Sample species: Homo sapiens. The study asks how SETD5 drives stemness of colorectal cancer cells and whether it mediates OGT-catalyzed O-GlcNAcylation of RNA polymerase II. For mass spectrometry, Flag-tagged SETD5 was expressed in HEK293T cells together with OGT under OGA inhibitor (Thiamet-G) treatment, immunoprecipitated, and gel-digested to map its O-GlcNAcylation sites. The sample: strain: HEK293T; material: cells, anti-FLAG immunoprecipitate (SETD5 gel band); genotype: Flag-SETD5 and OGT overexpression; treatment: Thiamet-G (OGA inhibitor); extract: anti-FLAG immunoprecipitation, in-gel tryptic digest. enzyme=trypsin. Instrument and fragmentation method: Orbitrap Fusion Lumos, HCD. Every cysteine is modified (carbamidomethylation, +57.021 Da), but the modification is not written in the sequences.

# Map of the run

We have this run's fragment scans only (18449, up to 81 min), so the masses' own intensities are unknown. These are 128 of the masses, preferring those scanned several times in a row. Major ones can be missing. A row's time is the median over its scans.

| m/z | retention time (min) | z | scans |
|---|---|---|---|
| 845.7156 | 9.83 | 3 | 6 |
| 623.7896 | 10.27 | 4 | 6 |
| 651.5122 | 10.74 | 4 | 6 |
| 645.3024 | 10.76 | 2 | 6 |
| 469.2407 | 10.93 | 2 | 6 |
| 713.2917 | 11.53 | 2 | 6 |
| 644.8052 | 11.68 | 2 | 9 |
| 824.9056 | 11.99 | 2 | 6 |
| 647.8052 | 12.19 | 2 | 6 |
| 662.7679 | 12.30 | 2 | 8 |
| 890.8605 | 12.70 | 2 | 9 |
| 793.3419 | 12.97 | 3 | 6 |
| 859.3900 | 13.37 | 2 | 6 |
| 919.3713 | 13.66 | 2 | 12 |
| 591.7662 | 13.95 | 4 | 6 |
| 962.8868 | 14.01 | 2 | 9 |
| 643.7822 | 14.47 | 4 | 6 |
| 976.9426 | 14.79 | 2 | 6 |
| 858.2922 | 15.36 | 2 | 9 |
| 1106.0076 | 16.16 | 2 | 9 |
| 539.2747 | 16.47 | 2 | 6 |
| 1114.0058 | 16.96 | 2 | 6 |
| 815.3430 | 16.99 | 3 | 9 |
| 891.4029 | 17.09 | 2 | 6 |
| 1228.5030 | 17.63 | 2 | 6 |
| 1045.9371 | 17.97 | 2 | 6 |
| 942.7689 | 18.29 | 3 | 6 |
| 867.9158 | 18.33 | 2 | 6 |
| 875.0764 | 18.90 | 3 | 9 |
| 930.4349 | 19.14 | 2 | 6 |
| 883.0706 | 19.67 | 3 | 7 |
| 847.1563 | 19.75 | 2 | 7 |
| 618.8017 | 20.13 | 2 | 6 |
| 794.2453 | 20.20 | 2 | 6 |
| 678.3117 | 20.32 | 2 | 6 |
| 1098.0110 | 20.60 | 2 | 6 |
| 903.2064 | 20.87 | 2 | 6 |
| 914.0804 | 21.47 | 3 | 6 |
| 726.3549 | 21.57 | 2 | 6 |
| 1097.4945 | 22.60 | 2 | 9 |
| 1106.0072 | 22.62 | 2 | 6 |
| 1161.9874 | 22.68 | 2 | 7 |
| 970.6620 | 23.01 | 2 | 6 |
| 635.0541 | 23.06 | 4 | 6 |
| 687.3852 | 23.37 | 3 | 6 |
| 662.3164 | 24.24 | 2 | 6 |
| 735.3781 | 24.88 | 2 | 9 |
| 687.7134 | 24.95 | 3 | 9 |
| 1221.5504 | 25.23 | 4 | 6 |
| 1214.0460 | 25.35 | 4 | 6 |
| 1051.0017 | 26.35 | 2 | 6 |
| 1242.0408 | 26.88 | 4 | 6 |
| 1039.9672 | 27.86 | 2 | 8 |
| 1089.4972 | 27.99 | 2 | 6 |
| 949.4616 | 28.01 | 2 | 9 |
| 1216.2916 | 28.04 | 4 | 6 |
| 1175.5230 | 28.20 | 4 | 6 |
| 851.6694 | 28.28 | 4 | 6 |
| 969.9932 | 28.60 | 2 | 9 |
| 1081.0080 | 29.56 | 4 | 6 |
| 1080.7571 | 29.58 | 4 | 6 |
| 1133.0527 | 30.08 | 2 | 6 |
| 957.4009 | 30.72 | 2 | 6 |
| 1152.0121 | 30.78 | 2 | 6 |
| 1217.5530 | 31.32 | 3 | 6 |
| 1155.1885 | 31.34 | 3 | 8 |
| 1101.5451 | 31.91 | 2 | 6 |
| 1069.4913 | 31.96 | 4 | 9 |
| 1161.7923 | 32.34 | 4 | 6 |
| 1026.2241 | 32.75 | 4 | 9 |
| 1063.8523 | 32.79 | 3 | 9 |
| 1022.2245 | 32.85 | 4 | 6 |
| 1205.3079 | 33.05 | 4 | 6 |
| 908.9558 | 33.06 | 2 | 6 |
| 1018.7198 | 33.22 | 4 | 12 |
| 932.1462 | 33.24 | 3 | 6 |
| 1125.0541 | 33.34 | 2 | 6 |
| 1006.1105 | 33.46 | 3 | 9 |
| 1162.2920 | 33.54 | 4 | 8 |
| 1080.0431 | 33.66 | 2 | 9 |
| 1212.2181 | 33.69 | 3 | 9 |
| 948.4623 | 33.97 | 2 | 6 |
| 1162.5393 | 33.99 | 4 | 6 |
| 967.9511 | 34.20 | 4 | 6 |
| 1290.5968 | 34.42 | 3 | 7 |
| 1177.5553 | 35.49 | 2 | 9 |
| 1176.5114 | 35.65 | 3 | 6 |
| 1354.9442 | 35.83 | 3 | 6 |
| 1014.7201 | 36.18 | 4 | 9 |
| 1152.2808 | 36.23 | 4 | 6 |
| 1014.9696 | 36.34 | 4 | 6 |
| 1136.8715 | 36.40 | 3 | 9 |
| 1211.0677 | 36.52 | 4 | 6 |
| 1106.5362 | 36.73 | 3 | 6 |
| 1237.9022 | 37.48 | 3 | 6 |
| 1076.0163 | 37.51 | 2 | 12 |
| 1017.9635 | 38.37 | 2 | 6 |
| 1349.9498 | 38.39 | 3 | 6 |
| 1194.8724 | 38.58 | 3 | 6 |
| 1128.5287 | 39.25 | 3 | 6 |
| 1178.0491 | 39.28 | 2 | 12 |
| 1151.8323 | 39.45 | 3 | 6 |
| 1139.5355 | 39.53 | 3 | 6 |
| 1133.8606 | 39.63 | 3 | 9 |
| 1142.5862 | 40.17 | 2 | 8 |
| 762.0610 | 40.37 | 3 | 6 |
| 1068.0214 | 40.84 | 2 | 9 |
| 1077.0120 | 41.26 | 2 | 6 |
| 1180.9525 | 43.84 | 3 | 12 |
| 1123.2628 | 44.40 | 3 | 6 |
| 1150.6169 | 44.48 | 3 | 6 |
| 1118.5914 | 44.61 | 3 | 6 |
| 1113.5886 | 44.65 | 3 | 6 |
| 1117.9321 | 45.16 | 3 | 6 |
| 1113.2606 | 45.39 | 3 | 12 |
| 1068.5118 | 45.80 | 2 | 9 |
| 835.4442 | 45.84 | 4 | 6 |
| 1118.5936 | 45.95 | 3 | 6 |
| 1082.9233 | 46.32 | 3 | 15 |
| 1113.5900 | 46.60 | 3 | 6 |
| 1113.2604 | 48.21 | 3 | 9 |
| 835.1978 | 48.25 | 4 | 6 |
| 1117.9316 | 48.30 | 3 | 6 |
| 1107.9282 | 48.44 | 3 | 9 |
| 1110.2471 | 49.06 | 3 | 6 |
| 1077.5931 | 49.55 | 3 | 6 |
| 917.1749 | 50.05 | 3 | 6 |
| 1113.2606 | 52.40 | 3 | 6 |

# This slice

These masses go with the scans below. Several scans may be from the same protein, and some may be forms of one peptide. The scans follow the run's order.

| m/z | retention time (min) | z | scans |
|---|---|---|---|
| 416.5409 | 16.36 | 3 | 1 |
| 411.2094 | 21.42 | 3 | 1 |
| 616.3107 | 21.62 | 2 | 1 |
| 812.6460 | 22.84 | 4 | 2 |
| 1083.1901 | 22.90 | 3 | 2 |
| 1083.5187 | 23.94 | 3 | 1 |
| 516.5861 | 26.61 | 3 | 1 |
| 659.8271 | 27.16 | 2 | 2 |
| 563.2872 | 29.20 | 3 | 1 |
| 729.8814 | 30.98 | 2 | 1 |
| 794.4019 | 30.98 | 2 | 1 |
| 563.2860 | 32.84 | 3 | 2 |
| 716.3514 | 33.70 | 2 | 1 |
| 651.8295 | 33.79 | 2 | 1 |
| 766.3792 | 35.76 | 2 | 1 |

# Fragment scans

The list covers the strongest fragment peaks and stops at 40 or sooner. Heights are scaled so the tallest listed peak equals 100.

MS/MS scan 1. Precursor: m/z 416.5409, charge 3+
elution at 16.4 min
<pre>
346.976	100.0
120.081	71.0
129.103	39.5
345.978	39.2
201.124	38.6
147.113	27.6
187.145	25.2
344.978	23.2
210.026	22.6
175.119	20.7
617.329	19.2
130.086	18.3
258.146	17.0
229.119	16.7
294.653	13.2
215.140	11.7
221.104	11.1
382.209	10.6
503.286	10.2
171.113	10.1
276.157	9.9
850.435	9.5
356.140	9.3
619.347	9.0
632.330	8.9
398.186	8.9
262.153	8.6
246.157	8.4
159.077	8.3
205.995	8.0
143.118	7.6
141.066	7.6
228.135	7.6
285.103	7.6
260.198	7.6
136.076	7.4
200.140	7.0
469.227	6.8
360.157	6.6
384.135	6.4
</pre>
Rank 1: IM[Oxidation]HAFENLEK
Certainty: very likely
Runners-up: IMH[Oxidation]AFENLEK, long shot
The doubt is over which residue is modified.
Source protein: Histone-lysine N-methyltransferase SETD5 (SETD5, Q9C0A6)
Annotation under the best match: 147.113 = y1, 276.157 = y2, 503.286 = y4, 632.330 = y5, 850.435 = y7, 398.186 = b3, 469.227 = b4, 129.103 = y1-H2O, 130.086 = y1-NH3, 258.146 = y2-H2O, 356.140 = internal M[Oxidation]HA, 120.081 = F immonium

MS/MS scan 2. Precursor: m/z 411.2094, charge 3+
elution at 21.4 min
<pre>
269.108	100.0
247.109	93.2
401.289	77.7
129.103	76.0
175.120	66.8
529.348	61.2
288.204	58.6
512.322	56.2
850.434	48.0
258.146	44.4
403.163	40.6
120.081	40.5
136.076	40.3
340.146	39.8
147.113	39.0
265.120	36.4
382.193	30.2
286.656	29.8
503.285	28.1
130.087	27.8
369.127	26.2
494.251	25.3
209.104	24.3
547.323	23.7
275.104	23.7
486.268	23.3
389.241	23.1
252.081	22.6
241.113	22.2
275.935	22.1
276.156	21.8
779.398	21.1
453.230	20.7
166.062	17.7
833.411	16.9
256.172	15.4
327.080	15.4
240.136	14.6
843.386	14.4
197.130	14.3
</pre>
Against scan 1, this peptide measures about 15.99 Da lighter. Recurring here: that scan's y1, y2, y4 and y7. Shifted by that mass: that scan's b3 to 382.193, b4 to 453.230.
Rank 1: IMHAFENLEK
Certainty: near certain
Source protein: Histone-lysine N-methyltransferase SETD5 (SETD5, Q9C0A6)
Annotation: 147.113 = y1, 276.156 = y2, 389.241 = y3, 503.285 = y4, 779.398 = y6, 850.434 = y7, 494.251 = y8++, 382.193 = b3, 453.230 = b4, 843.386 = b7, 129.103 = y1-H2O, 130.087 = y1-NH3, 258.146 = y2-H2O, 833.411 = y7-NH3, 340.146 = internal MHA, 120.081 = F immonium

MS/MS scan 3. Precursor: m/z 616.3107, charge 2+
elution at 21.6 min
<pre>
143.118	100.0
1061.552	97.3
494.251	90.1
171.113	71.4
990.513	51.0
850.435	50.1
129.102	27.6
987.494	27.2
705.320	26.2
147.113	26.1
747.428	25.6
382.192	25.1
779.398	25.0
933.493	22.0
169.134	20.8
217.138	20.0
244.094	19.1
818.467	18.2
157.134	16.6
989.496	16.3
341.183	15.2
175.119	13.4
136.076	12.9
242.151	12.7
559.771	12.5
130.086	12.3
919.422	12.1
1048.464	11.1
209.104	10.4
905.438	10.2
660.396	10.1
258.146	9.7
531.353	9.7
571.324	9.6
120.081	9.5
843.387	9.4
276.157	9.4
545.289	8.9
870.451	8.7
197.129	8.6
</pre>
Same neutral mass as scan 2, in a different charge state and at about the same time. Recurring here: that scan's b3, b7, y1, y2, y6, y7 and y8++.
Rank 1: IMHAFENLEK
Certainty: near certain
Source protein: Histone-lysine N-methyltransferase SETD5 (SETD5, Q9C0A6)
Annotation: 147.113 = y1, 276.157 = y2, 779.398 = y6, 850.435 = y7, 987.494 = y8, 494.251 = y8++, 559.771 = y9++, 382.192 = b3, 843.387 = b7, 129.102 = y1-H2O, 130.086 = y1-NH3, 258.146 = y2-H2O, 217.138 = a2, 120.081 = F immonium

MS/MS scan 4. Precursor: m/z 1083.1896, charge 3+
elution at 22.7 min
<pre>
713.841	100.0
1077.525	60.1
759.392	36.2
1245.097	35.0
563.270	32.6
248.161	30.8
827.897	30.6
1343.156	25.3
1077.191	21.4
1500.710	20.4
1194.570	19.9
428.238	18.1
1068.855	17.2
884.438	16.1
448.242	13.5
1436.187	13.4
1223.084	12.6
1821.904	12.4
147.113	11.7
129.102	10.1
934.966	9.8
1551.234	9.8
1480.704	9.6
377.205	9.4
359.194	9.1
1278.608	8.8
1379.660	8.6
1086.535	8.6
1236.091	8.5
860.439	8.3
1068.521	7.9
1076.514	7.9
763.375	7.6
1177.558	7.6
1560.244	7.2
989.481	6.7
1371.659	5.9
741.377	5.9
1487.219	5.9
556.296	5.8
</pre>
Rank 1: RRDQPLEQSNSDVEITTTTSETPVGEETK
Certainty: near certain
Source protein: Histone-lysine N-methyltransferase SETD5 (SETD5, Q9C0A6)
Annotation: 147.113 = y1, 248.161 = y2, 377.205 = y3, 563.270 = y5, 759.392 = y7, 860.439 = y8, 989.481 = y9, 1076.514 = y10, 1177.558 = y11, 1278.608 = y12, 1379.660 = y13, 1480.704 = y14, 1821.904 = y17, 428.238 = b3, 556.296 = b4, 448.242 = b7++, 713.841 = b12++, 763.375 = b13++, 827.897 = b14++, 884.438 = b15++, 934.966 = b16++, 1086.535 = b19++, 1194.570 = b21++, 1245.097 = b22++, 1343.156 = b24++, 1371.659 = b25++, 1436.187 = b26++, 1500.710 = b27++, 1551.234 = b28++, 129.102 = y1-H2O, 359.194 = y3-H2O, 741.377 = y7-H2O, 1236.091 = b22-H2O++, 1077.191 = precursor-H2O+++, 1077.525 = precursor-NH3+++

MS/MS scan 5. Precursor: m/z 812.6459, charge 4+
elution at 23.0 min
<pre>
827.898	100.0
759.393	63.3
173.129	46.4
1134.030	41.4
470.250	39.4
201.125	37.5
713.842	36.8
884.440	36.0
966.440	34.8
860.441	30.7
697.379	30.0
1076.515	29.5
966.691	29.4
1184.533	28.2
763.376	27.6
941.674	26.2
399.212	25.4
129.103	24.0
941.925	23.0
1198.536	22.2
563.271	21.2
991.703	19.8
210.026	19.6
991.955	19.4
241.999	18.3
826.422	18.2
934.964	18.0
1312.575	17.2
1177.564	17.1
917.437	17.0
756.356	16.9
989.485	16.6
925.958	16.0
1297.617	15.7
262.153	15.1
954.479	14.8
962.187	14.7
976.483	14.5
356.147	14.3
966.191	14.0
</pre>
The same neutral mass as scan 4, at another charge and at about the same time. The peaks in common include scan 4's b15++, b16++, y5, y7, y8, y9, y10 and y11.
Rank 1: RRDQPLEQSNSDVEITTTTSETPVGEETK
Certainty: very likely
Source protein: Histone-lysine N-methyltransferase SETD5 (SETD5, Q9C0A6)
Annotation: 563.271 = y5, 759.393 = y7, 860.441 = y8, 989.485 = y9, 1076.515 = y10, 1177.564 = y11, 713.842 = b12++, 763.376 = b13++, 827.898 = b14++, 884.440 = b15++, 934.964 = b16++, 129.103 = y1-H2O, 925.958 = b16-H2O++, 976.483 = b17-H2O++

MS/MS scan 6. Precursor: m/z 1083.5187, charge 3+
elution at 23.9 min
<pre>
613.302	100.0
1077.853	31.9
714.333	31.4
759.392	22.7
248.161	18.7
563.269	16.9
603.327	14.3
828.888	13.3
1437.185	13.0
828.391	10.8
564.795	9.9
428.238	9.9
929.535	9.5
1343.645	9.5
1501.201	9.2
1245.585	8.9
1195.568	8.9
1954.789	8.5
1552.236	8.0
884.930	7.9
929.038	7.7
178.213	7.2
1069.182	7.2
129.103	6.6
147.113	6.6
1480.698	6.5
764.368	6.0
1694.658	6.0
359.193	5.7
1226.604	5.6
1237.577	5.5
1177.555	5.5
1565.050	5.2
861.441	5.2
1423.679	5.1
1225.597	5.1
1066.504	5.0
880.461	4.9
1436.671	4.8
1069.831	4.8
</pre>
Compared with scan 5, this peptide measures about 0.98 Da heavier. The peaks in common include scan 5's y5, y7 and y11. Shifted by that mass, divided by the ion's charge: that scan's b12++ to 714.333, b14++ to 828.391, b15++ to 884.930.
Rank 1: RRDQPLEQSN[Deamidated]SDVEITTTTSETPVGEETK
Certainty: very likely
Source protein: Histone-lysine N-methyltransferase SETD5 (SETD5, Q9C0A6)
Annotation: 147.113 = y1, 248.161 = y2, 563.269 = y5, 759.392 = y7, 1177.555 = y11, 1480.698 = y14, 428.238 = b3, 1225.597 = b10, 613.302 = b10++, 714.333 = b12++, 828.391 = b14++, 884.930 = b15++, 1245.585 = b22++, 1343.645 = b24++, 1436.671 = b26++, 1501.201 = b27++, 129.103 = y1-H2O, 359.193 = y3-H2O, 1077.853 = precursor-NH3+++, 828.888 = b14++ iso1, 1226.604 = b10 iso1

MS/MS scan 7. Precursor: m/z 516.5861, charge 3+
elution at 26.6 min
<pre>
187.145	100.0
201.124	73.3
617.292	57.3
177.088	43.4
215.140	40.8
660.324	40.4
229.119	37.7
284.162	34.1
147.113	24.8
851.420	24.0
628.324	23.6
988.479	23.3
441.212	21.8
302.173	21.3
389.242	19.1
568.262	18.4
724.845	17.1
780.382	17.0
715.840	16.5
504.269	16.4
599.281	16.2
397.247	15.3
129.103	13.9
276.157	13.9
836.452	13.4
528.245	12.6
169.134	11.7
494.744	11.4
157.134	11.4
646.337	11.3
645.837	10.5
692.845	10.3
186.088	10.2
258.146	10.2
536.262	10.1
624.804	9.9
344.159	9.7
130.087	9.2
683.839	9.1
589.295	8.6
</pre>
Against scan 2, the neutral mass is about 316.13 Da heavier. Shared peaks include that scan's y1, y2 and y3.
Rank 1: VEAIM[Oxidation]HAFEN[Deamidated]LEK
Certainty: near certain
Source protein: Histone-lysine N-methyltransferase SETD5 (SETD5, Q9C0A6)
Annotation: 147.113 = y1, 276.157 = y2, 389.242 = y3, 504.269 = y4, 780.382 = y6, 851.420 = y7, 988.479 = y8, 494.744 = y8++, 568.262 = y9++, 624.804 = y10++, 660.324 = y11++, 724.845 = y12++, 229.119 = b2, 129.103 = y1-H2O, 130.087 = y1-NH3, 258.146 = y2-H2O, 536.262 = y9-CH4SO++, 628.324 = y11-CH4SO++, 692.845 = y12-CH4SO++, 715.840 = y12-H2O++, 201.124 = a2

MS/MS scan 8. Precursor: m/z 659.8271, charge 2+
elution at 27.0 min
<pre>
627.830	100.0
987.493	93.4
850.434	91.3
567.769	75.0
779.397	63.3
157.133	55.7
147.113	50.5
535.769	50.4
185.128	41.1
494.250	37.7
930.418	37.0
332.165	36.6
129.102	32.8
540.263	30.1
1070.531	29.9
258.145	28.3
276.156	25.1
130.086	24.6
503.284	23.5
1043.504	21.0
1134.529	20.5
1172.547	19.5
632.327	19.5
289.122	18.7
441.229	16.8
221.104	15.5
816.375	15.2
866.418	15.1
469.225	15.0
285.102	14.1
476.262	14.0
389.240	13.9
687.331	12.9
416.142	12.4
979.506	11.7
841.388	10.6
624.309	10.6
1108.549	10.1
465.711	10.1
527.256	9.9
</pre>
Relative to scan 1, the neutral mass is about 71.04 Da heavier. Shared peaks include scan 1's y1, y2, y4, y5 and y7. Shifted by that mass: scan 1's b3 to 469.225 (b4 here), b4 to 540.263 (b5 here).
Rank 1: AIM[Oxidation]HAFENLEK
Certainty: near certain
Source protein: Histone-lysine N-methyltransferase SETD5 (SETD5, Q9C0A6)
Annotation: 147.113 = y1, 276.156 = y2, 389.240 = y3, 503.284 = y4, 632.327 = y5, 779.397 = y6, 850.434 = y7, 987.493 = y8, 494.250 = y8++, 1134.529 = y9, 567.769 = y9++, 624.309 = y10++, 185.128 = b2, 332.165 = b3, 469.225 = b4, 540.263 = b5, 687.331 = b6, 816.375 = b7, 930.418 = b8, 465.711 = b8++, 1043.504 = b9, 1172.547 = b10, 129.102 = y1-H2O, 130.086 = y1-NH3, 258.145 = y2-H2O, 1070.531 = y9-CH4SO, 535.769 = y9-CH4SO++, 476.262 = b5-CH4SO, 866.418 = b8-CH4SO, 979.506 = b9-CH4SO, 1108.549 = b10-CH4SO, 157.133 = a2, 441.229 = a4, 627.830 = precursor-CH4SO++, 285.102 = internal M[Oxidation]H

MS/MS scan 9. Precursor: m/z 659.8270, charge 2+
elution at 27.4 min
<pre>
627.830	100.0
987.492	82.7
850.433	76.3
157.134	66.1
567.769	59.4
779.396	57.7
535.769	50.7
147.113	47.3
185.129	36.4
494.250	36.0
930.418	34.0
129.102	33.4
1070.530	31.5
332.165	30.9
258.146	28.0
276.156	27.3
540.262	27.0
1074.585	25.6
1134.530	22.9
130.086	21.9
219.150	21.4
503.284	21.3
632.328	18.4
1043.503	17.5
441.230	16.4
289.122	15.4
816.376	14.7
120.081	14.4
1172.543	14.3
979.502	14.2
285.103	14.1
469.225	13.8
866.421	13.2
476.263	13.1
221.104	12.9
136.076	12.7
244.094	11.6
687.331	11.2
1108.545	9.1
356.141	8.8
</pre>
Same precursor as scan 8 and at about the same time. Recurring here: that scan's y4, y5, y6, y7, y8, y8++, y9 and y9++.
Rank 1: AIM[Oxidation]HAFENLEK
Certainty: near certain
Source protein: Histone-lysine N-methyltransferase SETD5 (SETD5, Q9C0A6)
Annotation: 147.113 = y1, 276.156 = y2, 503.284 = y4, 632.328 = y5, 779.396 = y6, 850.433 = y7, 987.492 = y8, 494.250 = y8++, 1134.530 = y9, 567.769 = y9++, 185.129 = b2, 332.165 = b3, 469.225 = b4, 540.262 = b5, 687.331 = b6, 816.376 = b7, 930.418 = b8, 1043.503 = b9, 1172.543 = b10, 129.102 = y1-H2O, 130.086 = y1-NH3, 258.146 = y2-H2O, 1070.530 = y9-CH4SO, 535.769 = y9-CH4SO++, 476.263 = b5-CH4SO, 866.421 = b8-CH4SO, 979.502 = b9-CH4SO, 1108.545 = b10-CH4SO, 157.134 = a2, 441.230 = a4, 627.830 = precursor-CH4SO++, 244.094 = internal EN, 285.103 = internal M[Oxidation]H, 356.141 = internal M[Oxidation]HA, 120.081 = F immonium

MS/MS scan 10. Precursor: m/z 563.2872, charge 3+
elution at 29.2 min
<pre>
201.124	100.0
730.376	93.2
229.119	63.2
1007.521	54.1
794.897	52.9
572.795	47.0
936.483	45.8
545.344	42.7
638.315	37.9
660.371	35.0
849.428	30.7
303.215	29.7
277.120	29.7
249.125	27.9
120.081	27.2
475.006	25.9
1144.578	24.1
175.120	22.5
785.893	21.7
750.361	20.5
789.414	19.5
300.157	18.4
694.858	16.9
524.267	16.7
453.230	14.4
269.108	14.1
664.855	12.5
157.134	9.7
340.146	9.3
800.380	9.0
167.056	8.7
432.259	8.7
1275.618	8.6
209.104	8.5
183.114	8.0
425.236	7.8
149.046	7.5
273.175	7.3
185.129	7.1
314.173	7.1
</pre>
Compared with scan 7, this peptide measures about 140.10 Da heavier. Recurring here: scan 7's b2. Shifted by that mass, divided by the ion's charge: scan 7's y9++ to 638.315 (y10++ here), y10++ to 694.858 (y11++ here), y11++ to 730.376 (y12++ here), y12++ to 794.897 (y13++ here).
Rank 1: VEAIMHAFEN[Deamidated]LEKR
Certainty: near certain
Source protein: Histone-lysine N-methyltransferase SETD5 (SETD5, Q9C0A6)
Annotation: 175.120 = y1, 303.215 = y2, 432.259 = y3, 545.344 = y4, 273.175 = y4++, 660.371 = y5, 789.414 = y6, 936.483 = y7, 1007.521 = y8, 1144.578 = y9, 572.795 = y9++, 1275.618 = y10, 638.315 = y10++, 694.858 = y11++, 730.376 = y12++, 794.897 = y13++, 229.119 = b2, 300.157 = b3, 785.893 = y13-H2O++, 201.124 = a2, 157.134 = internal AI-CO, 185.129 = internal AI, 209.104 = internal HA, 249.125 = internal FE-CO, 269.108 = internal MH, 277.120 = internal FE, 314.173 = internal EAI, 340.146 = internal MHA, 453.230 = internal AIMH, 120.081 = F immonium

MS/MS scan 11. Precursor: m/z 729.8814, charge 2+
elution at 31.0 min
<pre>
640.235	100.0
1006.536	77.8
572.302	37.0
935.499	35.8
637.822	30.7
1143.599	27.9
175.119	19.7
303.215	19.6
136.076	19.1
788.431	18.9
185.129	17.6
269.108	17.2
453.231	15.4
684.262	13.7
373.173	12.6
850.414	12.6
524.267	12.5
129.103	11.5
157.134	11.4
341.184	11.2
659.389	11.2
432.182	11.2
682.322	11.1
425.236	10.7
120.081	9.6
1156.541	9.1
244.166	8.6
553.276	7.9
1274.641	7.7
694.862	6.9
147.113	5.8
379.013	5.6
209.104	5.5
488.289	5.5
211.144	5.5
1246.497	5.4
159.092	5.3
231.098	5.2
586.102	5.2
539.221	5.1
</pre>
Compared with scan 8, the neutral mass is about 140.11 Da heavier. The peaks in common include that scan's b2. Moved by the same mass, divided by the ion's charge: scan 8's y9 to 1274.641 (y10 here), y9++ to 637.822 (y10++ here).
Rank 1: AIMHAFENLEKR
Certainty: near certain
Source protein: Histone-lysine N-methyltransferase SETD5 (SETD5, Q9C0A6)
Annotation: 175.119 = y1, 303.215 = y2, 659.389 = y5, 788.431 = y6, 935.499 = y7, 1006.536 = y8, 1143.599 = y9, 572.302 = y9++, 1274.641 = y10, 637.822 = y10++, 185.129 = b2, 453.231 = b4, 524.267 = b5, 1156.541 = b10, 157.134 = a2, 425.236 = a4, 209.104 = internal HA, 269.108 = internal MH, 120.081 = F immonium

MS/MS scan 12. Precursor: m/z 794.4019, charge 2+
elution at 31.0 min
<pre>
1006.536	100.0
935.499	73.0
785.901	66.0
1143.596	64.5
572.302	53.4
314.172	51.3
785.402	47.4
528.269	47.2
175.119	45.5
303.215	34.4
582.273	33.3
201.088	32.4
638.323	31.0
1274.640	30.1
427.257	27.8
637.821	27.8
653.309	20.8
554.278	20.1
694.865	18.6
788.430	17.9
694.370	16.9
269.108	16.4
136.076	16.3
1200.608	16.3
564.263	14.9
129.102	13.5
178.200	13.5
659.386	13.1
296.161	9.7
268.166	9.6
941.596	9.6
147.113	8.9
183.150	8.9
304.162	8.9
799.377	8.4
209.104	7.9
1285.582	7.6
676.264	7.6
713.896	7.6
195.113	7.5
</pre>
Relative to scan 11, this peptide measures about 129.04 Da heavier. The peaks in common include scan 11's y5, y6, y7, y8, y9, y9++, y10 and y10++. Moved by the same mass: that scan's b2 to 314.172 (b3 here), b4 to 582.273 (b5 here), b5 to 653.309 (b6 here).
Rank 1: EAIMHAFENLEKR
Certainty: near certain
Source protein: Histone-lysine N-methyltransferase SETD5 (SETD5, Q9C0A6)
Annotation: 175.119 = y1, 303.215 = y2, 659.386 = y5, 788.430 = y6, 935.499 = y7, 1006.536 = y8, 1143.596 = y9, 572.302 = y9++, 1274.640 = y10, 637.821 = y10++, 694.370 = y11++, 201.088 = b2, 314.172 = b3, 582.273 = b5, 653.309 = b6, 296.161 = b3-H2O, 564.263 = b5-H2O, 554.278 = a5, 785.402 = precursor-H2O++, 209.104 = internal HA, 269.108 = internal MH, 638.323 = y10++ iso1, 785.901 = precursor-H2O++ iso1

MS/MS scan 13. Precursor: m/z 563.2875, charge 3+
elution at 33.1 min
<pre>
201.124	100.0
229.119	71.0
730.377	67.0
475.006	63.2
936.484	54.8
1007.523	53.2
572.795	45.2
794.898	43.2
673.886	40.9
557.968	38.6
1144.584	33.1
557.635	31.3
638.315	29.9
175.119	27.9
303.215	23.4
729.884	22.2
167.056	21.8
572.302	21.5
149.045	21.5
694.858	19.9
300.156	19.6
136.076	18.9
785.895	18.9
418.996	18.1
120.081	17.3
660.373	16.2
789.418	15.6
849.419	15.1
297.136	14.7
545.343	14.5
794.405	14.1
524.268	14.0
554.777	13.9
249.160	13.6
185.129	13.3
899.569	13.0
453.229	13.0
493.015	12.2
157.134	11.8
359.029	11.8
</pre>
Same precursor as scan 10, but 4 min later. The peaks in common include that scan's y7, y8, y9, y9++, y10++, y11++, y12++ and y13++.
Rank 1: VEAIMHAFEN[Deamidated]LEKR
Certainty: near certain
Source protein: Histone-lysine N-methyltransferase SETD5 (SETD5, Q9C0A6)
Annotation: 175.119 = y1, 303.215 = y2, 545.343 = y4, 660.373 = y5, 789.418 = y6, 936.484 = y7, 1007.523 = y8, 1144.584 = y9, 572.795 = y9++, 638.315 = y10++, 694.858 = y11++, 730.377 = y12++, 794.898 = y13++, 229.119 = b2, 300.156 = b3, 785.895 = y13-H2O++, 201.124 = a2, 157.134 = internal AI-CO, 185.129 = internal AI, 453.229 = internal AIMH, 120.081 = F immonium

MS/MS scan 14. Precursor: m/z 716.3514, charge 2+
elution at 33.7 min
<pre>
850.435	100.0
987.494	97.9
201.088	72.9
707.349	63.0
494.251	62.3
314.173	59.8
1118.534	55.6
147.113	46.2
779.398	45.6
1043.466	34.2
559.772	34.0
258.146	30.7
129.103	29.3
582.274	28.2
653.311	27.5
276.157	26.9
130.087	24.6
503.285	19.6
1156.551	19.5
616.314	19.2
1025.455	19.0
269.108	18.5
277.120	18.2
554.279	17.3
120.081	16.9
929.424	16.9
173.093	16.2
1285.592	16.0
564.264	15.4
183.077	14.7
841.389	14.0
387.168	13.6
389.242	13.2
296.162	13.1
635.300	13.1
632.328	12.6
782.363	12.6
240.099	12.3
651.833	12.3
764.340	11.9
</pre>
Compared with scan 12, this peptide measures about 156.10 Da lighter. The peaks in common include scan 12's b2, b3, b5 and b6. Moved by the same mass: that scan's y2 to 147.113 (y1 here), y5 to 503.285 (y4 here), y6 to 632.328 (y5 here), y7 to 779.398 (y6 here), y8 to 850.435 (y7 here).
Rank 1: EAIMHAFENLEK
Certainty: near certain
Source protein: Histone-lysine N-methyltransferase SETD5 (SETD5, Q9C0A6)
Annotation: 147.113 = y1, 276.157 = y2, 389.242 = y3, 503.285 = y4, 632.328 = y5, 779.398 = y6, 850.435 = y7, 987.494 = y8, 494.251 = y8++, 1118.534 = y9, 559.772 = y9++, 616.314 = y10++, 651.833 = y11++, 201.088 = b2, 314.173 = b3, 582.274 = b5, 653.311 = b6, 929.424 = b8, 1043.466 = b9, 1156.551 = b10, 1285.592 = b11, 129.103 = y1-H2O, 130.087 = y1-NH3, 258.146 = y2-H2O, 183.077 = b2-H2O, 296.162 = b3-H2O, 564.264 = b5-H2O, 635.300 = b6-H2O, 782.363 = b7-H2O, 1025.455 = b9-H2O, 173.093 = a2, 554.279 = a5, 707.349 = precursor-H2O++, 269.108 = internal MH, 277.120 = internal FE, 120.081 = F immonium

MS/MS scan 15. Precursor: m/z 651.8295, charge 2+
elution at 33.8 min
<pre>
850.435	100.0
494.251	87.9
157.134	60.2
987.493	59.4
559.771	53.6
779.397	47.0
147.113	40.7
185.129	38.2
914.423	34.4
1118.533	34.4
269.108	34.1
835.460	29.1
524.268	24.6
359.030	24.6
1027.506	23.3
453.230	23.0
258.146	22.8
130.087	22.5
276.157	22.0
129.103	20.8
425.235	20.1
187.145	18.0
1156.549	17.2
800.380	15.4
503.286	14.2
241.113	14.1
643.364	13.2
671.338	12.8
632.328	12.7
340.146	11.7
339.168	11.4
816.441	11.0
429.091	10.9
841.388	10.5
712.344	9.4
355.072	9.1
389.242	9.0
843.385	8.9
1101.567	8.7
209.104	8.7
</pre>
Relative to scan 9, the neutral mass is about 15.99 Da lighter. Shared peaks include scan 9's y1, y2, y4, y5, y6, y7, y8 and y8++. Shifted by that mass: that scan's b4 to 453.230, b5 to 524.268, b6 to 671.338, b7 to 800.380, b8 to 914.423.
Rank 1: AIMHAFENLEK
Certainty: near certain
Source protein: Histone-lysine N-methyltransferase SETD5 (SETD5, Q9C0A6)
Annotation: 147.113 = y1, 276.157 = y2, 389.242 = y3, 503.286 = y4, 632.328 = y5, 779.397 = y6, 850.435 = y7, 987.493 = y8, 494.251 = y8++, 1118.533 = y9, 559.771 = y9++, 185.129 = b2, 453.230 = b4, 524.268 = b5, 671.338 = b6, 800.380 = b7, 914.423 = b8, 1027.506 = b9, 1156.549 = b10, 129.103 = y1-H2O, 130.087 = y1-NH3, 258.146 = y2-H2O, 157.134 = a2, 425.235 = a4, 209.104 = internal HA, 241.113 = internal MH-CO, 269.108 = internal MH, 340.146 = internal MHA

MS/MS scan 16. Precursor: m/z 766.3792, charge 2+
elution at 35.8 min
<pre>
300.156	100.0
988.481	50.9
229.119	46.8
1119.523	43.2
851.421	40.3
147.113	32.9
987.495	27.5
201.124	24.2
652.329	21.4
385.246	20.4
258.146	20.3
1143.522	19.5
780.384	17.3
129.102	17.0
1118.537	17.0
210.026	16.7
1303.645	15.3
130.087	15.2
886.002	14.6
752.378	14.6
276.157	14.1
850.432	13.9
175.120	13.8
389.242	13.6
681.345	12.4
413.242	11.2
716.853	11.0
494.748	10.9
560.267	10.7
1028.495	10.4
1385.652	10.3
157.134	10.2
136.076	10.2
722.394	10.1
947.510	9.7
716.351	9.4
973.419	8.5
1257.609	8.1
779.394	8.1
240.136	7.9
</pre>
Relative to scan 7, the neutral mass is about 15.99 Da lighter. Recurring here: scan 7's b2, y1, y2, y3, y6, y7, y8 and y8++. Shifted by that mass, divided by the ion's charge: that scan's y9++ to 560.267, y11++ to 652.329, y12++ to 716.853.
Rank 1: VEAIMHAFEN[Deamidated]LEK
Certainty: near certain
Source protein: Histone-lysine N-methyltransferase SETD5 (SETD5, Q9C0A6)
Annotation: 147.113 = y1, 276.157 = y2, 389.242 = y3, 780.384 = y6, 851.421 = y7, 988.481 = y8, 494.748 = y8++, 1119.523 = y9, 560.267 = y9++, 1303.645 = y11, 652.329 = y11++, 716.853 = y12++, 229.119 = b2, 300.156 = b3, 413.242 = b4, 681.345 = b6, 752.378 = b7, 1028.495 = b9, 1143.522 = b10, 1385.652 = b12, 129.102 = y1-H2O, 130.087 = y1-NH3, 258.146 = y2-H2O, 201.124 = a2, 385.246 = a4

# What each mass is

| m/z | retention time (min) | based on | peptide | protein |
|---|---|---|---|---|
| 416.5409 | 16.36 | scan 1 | IM[Oxidation]HAFENLEK (site uncertain) | SETD5 |
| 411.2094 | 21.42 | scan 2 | IMHAFENLEK | SETD5 |
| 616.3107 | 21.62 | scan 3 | IMHAFENLEK | SETD5 |
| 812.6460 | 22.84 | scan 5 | RRDQPLEQSNSDVEITTTTSETPVGEETK | SETD5 |
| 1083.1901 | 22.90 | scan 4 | RRDQPLEQSNSDVEITTTTSETPVGEETK | SETD5 |
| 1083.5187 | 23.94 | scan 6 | RRDQPLEQSN[Deamidated]SDVEITTTTSETPVGEETK | SETD5 |
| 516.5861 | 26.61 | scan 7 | VEAIM[Oxidation]HAFEN[Deamidated]LEK | SETD5 |
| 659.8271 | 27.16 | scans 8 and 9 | AIM[Oxidation]HAFENLEK | SETD5 |
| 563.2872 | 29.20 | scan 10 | VEAIMHAFEN[Deamidated]LEKR | SETD5 |
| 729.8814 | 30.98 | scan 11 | AIMHAFENLEKR | SETD5 |
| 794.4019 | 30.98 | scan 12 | EAIMHAFENLEKR | SETD5 |
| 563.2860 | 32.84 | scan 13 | VEAIMHAFEN[Deamidated]LEKR | SETD5 |
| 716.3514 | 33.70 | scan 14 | EAIMHAFENLEK | SETD5 |
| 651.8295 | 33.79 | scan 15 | AIMHAFENLEK | SETD5 |
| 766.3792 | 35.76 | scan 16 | VEAIMHAFEN[Deamidated]LEK | SETD5 |

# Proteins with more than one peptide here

- Scans 1, 2, 3, 4, 5, 6, 7, 8, 9, 10, 11, 12, 13, 14, 15 and 16: 8 peptides of Histone-lysine N-methyltransferase SETD5 (SETD5, Q9C0A6). These scans cover residues 515-528 and 531-559 of its 1442 residues.